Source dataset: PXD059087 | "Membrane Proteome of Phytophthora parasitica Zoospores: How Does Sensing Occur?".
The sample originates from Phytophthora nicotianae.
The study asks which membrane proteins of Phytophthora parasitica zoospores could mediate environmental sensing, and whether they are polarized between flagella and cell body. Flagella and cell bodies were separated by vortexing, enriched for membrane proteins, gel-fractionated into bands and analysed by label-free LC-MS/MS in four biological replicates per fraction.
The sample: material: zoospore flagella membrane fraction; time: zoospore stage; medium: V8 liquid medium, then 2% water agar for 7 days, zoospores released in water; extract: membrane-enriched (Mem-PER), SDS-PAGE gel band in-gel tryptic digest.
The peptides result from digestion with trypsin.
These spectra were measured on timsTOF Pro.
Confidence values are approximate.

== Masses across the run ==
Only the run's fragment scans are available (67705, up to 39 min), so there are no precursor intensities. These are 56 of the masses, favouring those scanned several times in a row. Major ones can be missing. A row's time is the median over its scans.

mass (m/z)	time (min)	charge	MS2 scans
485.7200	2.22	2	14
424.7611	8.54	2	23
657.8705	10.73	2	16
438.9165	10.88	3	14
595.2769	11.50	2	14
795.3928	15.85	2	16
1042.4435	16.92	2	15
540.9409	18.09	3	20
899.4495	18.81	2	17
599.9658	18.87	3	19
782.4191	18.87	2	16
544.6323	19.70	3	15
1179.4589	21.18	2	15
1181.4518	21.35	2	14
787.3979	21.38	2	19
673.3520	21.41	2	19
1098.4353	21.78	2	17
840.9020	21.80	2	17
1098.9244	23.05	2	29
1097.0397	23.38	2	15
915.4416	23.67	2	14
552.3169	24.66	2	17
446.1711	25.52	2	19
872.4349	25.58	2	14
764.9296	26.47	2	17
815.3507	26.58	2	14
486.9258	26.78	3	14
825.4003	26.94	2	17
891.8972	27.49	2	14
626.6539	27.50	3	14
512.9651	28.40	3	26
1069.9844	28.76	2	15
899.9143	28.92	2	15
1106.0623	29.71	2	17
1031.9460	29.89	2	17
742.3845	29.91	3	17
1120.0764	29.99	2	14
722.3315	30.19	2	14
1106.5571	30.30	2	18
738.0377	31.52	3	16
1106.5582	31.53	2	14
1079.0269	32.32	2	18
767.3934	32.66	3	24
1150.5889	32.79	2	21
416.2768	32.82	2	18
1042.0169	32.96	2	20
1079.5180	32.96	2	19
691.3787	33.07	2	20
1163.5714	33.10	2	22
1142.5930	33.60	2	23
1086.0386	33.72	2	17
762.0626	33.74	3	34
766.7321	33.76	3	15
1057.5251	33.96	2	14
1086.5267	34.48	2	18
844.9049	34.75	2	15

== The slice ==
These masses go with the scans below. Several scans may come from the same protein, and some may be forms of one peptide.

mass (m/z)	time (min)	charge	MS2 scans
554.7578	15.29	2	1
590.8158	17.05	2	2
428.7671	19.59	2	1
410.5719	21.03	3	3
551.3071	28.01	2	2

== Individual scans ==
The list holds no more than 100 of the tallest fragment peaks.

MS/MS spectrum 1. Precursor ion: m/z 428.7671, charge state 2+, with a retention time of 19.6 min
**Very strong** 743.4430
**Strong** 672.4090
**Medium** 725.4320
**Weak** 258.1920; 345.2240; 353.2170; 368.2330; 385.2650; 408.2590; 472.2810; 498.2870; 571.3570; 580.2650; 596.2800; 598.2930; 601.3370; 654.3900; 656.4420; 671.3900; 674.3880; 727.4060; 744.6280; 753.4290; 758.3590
Peptide call: no reliable match

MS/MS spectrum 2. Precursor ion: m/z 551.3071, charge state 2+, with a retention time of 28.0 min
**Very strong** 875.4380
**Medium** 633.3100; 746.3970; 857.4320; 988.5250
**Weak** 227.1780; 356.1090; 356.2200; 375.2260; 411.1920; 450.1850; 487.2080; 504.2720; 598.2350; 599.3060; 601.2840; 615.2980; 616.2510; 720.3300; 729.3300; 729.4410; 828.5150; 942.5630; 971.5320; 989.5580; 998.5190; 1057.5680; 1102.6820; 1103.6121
Peptide call: LIELEEDLK [near certain, 99%]
Source protein: Creatine kinase (L917_05879, W2LGV0)
Ion assignments: 875.44 is y7; 746.40 is y6; 988.53 is y8; 633.31 is y5; 857.43 is y7-H2O; 504.27 is y4; 356.22 is b3; 615.30 is y5-H2O; 375.23 is y3; 227.18 is b2; 487.21 is LEED internal

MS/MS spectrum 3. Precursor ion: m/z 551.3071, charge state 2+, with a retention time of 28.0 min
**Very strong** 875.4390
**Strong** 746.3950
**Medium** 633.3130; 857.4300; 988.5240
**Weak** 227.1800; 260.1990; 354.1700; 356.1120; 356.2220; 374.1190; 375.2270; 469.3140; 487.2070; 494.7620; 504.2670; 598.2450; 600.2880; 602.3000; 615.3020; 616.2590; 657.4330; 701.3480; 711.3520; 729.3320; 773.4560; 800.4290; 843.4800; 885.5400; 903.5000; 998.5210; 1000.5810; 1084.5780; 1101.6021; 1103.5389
Same precursor as scan 2 and at about the same time. Shared peaks include that scan's b3, y3, y4, y5, y6, y7 and y8.
Peptide call: LIELEEDLK [near certain, 99%]
Source protein: Creatine kinase (L917_05879, W2LGV0)
Ion assignments: 875.44 is y7; 746.40 is y6; 988.52 is y8; 633.31 is y5; 857.43 is y7-H2O; 356.22 is b3; 504.27 is y4; 375.23 is y3; 615.30 is y5-H2O; 374.12 is EED internal; 260.20 is y2; 494.76 is y8 2+; 1101.60 is parent; 487.21 is LEED internal; 356.11 is EED-H2O internal

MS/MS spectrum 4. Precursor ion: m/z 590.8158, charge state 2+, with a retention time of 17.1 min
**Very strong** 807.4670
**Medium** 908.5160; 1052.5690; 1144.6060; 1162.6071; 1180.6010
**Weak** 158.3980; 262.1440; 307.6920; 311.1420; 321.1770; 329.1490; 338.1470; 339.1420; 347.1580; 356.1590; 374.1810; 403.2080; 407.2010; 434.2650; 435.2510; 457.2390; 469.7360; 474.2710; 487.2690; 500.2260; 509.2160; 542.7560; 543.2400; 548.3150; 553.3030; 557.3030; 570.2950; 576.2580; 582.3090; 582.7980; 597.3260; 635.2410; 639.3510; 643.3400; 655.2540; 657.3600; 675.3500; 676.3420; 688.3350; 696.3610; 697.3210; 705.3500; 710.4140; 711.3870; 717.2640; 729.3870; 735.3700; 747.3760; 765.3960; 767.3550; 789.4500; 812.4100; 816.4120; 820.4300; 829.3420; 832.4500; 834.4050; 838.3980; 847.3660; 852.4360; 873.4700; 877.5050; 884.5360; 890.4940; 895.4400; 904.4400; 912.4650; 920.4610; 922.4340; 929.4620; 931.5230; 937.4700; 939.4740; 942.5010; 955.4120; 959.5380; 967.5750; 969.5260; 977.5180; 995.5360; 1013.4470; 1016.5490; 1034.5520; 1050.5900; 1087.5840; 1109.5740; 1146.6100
Peptide call: unassigned

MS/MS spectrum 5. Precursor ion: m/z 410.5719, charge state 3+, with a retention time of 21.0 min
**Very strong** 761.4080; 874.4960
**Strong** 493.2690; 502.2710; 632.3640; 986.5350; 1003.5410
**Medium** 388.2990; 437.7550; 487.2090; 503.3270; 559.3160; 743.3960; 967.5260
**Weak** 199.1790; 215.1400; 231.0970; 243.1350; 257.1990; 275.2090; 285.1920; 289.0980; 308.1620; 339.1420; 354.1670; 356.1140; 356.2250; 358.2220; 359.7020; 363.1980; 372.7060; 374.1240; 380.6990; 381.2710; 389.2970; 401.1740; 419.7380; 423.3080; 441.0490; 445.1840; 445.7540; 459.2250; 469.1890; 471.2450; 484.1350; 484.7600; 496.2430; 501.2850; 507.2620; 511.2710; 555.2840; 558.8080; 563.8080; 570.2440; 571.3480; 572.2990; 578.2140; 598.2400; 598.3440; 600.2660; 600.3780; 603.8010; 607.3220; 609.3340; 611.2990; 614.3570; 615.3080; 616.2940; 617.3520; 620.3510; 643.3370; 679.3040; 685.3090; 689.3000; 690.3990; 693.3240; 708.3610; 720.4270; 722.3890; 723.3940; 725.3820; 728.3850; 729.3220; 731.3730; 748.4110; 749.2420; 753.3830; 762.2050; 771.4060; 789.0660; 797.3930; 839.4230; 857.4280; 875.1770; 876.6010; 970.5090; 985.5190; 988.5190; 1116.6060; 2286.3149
Compared with scan 2, this peptide measures about 128.09 Da heavier. Shared peaks include that scan's b3. Shifted by that mass: scan 2's y3 to 503.33 (y4 here), y4 to 632.36 (y5 here), y5 to 761.41 (y6 here), y6 to 874.50 (y7 here), y7 to 1003.54 (y8 here).
Peptide call: LIELEEDLKK [near certain, 99%]
Source protein: Creatine kinase (L917_05879, W2LGV0)
Ion assignments: 761.41 is y6; 874.50 is y7; 632.36 is y5; 1003.54 is y8; 493.27 is y8-H2O 2+; 502.27 is y8 2+; 743.40 is y6-H2O; 388.30 is y3; 503.33 is y4; 437.76 is y7 2+; 487.21 is LEED internal; 558.81 is y9 2+; 215.14 is IE-CO internal; 1116.61 is y9; 598.34 is b5; 985.52 is y8-H2O; 356.23 is b3; 199.18 is a2; 614.36 is y5-H2O; 243.14 is IE internal; 257.20 is y2-H2O; 374.12 is EED internal; 275.21 is y2

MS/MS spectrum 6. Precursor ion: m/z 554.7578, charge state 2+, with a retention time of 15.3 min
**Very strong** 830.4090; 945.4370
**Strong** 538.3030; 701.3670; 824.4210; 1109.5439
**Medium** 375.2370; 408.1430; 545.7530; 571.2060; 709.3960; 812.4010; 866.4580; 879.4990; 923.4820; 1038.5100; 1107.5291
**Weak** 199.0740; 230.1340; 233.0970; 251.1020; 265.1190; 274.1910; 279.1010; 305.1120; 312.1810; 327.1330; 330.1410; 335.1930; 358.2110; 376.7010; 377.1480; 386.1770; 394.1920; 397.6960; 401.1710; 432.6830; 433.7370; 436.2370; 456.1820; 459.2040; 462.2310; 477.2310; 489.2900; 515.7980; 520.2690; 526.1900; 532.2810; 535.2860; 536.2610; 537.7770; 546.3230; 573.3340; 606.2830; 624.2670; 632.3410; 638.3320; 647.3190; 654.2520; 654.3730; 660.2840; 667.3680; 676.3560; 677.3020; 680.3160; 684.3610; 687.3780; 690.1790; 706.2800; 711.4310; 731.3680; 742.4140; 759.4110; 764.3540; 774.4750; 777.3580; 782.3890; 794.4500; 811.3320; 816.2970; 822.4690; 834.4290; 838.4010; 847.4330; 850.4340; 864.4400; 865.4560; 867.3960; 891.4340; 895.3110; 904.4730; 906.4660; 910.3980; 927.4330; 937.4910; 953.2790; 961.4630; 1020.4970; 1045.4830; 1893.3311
Peptide call: YDEYYTVR [near certain, 99%]
Source protein: Fungal lipase-type domain-containing protein (AM587_10017645, A0A0W8C7E6)
Ion assignments: 945.44 is y7; 830.41 is y6; 701.37 is y5; 538.30 is y4; 812.40 is y6-H2O; 375.24 is y3; 408.14 is b3; 545.75 is parent-H2O 2+; 571.21 is b4; 927.43 is y7-H2O; 279.10 is b2; 251.10 is a2; 456.18 is EYY internal; 358.21 is y3-NH3; 274.19 is y2; 265.12 is YT internal

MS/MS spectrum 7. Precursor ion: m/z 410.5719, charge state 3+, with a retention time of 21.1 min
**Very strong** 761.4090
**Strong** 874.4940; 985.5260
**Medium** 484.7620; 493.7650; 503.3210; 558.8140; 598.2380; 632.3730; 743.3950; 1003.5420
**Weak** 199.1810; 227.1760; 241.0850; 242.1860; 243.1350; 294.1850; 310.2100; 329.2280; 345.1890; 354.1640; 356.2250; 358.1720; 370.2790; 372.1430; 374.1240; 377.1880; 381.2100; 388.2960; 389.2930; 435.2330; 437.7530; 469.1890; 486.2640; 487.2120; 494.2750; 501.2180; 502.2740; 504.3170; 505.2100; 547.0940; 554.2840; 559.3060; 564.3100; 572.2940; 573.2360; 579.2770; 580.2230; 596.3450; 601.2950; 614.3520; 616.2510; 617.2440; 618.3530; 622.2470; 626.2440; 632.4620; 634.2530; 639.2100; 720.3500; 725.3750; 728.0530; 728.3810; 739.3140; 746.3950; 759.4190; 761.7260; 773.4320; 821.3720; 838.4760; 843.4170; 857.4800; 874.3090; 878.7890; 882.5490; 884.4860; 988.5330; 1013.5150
The same precursor as scan 5 and at about the same time. Recurring here: that scan's y4, y5, y6, y7, y7 2+, y8, y8 2+ and y9 2+.
Peptide call: LIELEEDLKK [near certain, 99%]
Source protein: Creatine kinase (L917_05879, W2LGV0)
Ion assignments: 761.41 is y6; 874.49 is y7; 985.53 is y8-H2O; 743.40 is y6-H2O; 1003.54 is y8; 493.77 is y8-NH3 2+; 558.81 is y9 2+; 503.32 is y4; 632.37 is y5; 437.75 is y7 2+; 614.35 is y5-H2O; 502.27 is y8 2+; 388.30 is y3; 486.26 is EDLK internal; 374.12 is EED internal; 381.21 is y6 2+; 199.18 is a2; 857.48 is y7-NH3; 356.23 is b3; 243.14 is IE internal; 227.18 is b2; 487.21 is LEED internal

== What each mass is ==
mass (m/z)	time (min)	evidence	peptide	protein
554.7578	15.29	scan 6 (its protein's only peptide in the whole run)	YDEYYTVR	Fungal lipase-type domain-containing protein (A0A0W8C7E6) (rests on one peptide)
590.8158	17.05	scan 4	unknown	-
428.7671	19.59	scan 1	unknown	-
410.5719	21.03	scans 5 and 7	LIELEEDLKK	Creatine kinase (W2LGV0)
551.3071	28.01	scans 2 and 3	LIELEEDLK	Creatine kinase (W2LGV0)

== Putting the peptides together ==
- Scans 2, 3, 5 and 7: 2 peptides of Creatine kinase (L917_05879, W2LGV0). These scans cover residues 442-451 of its 464 residues.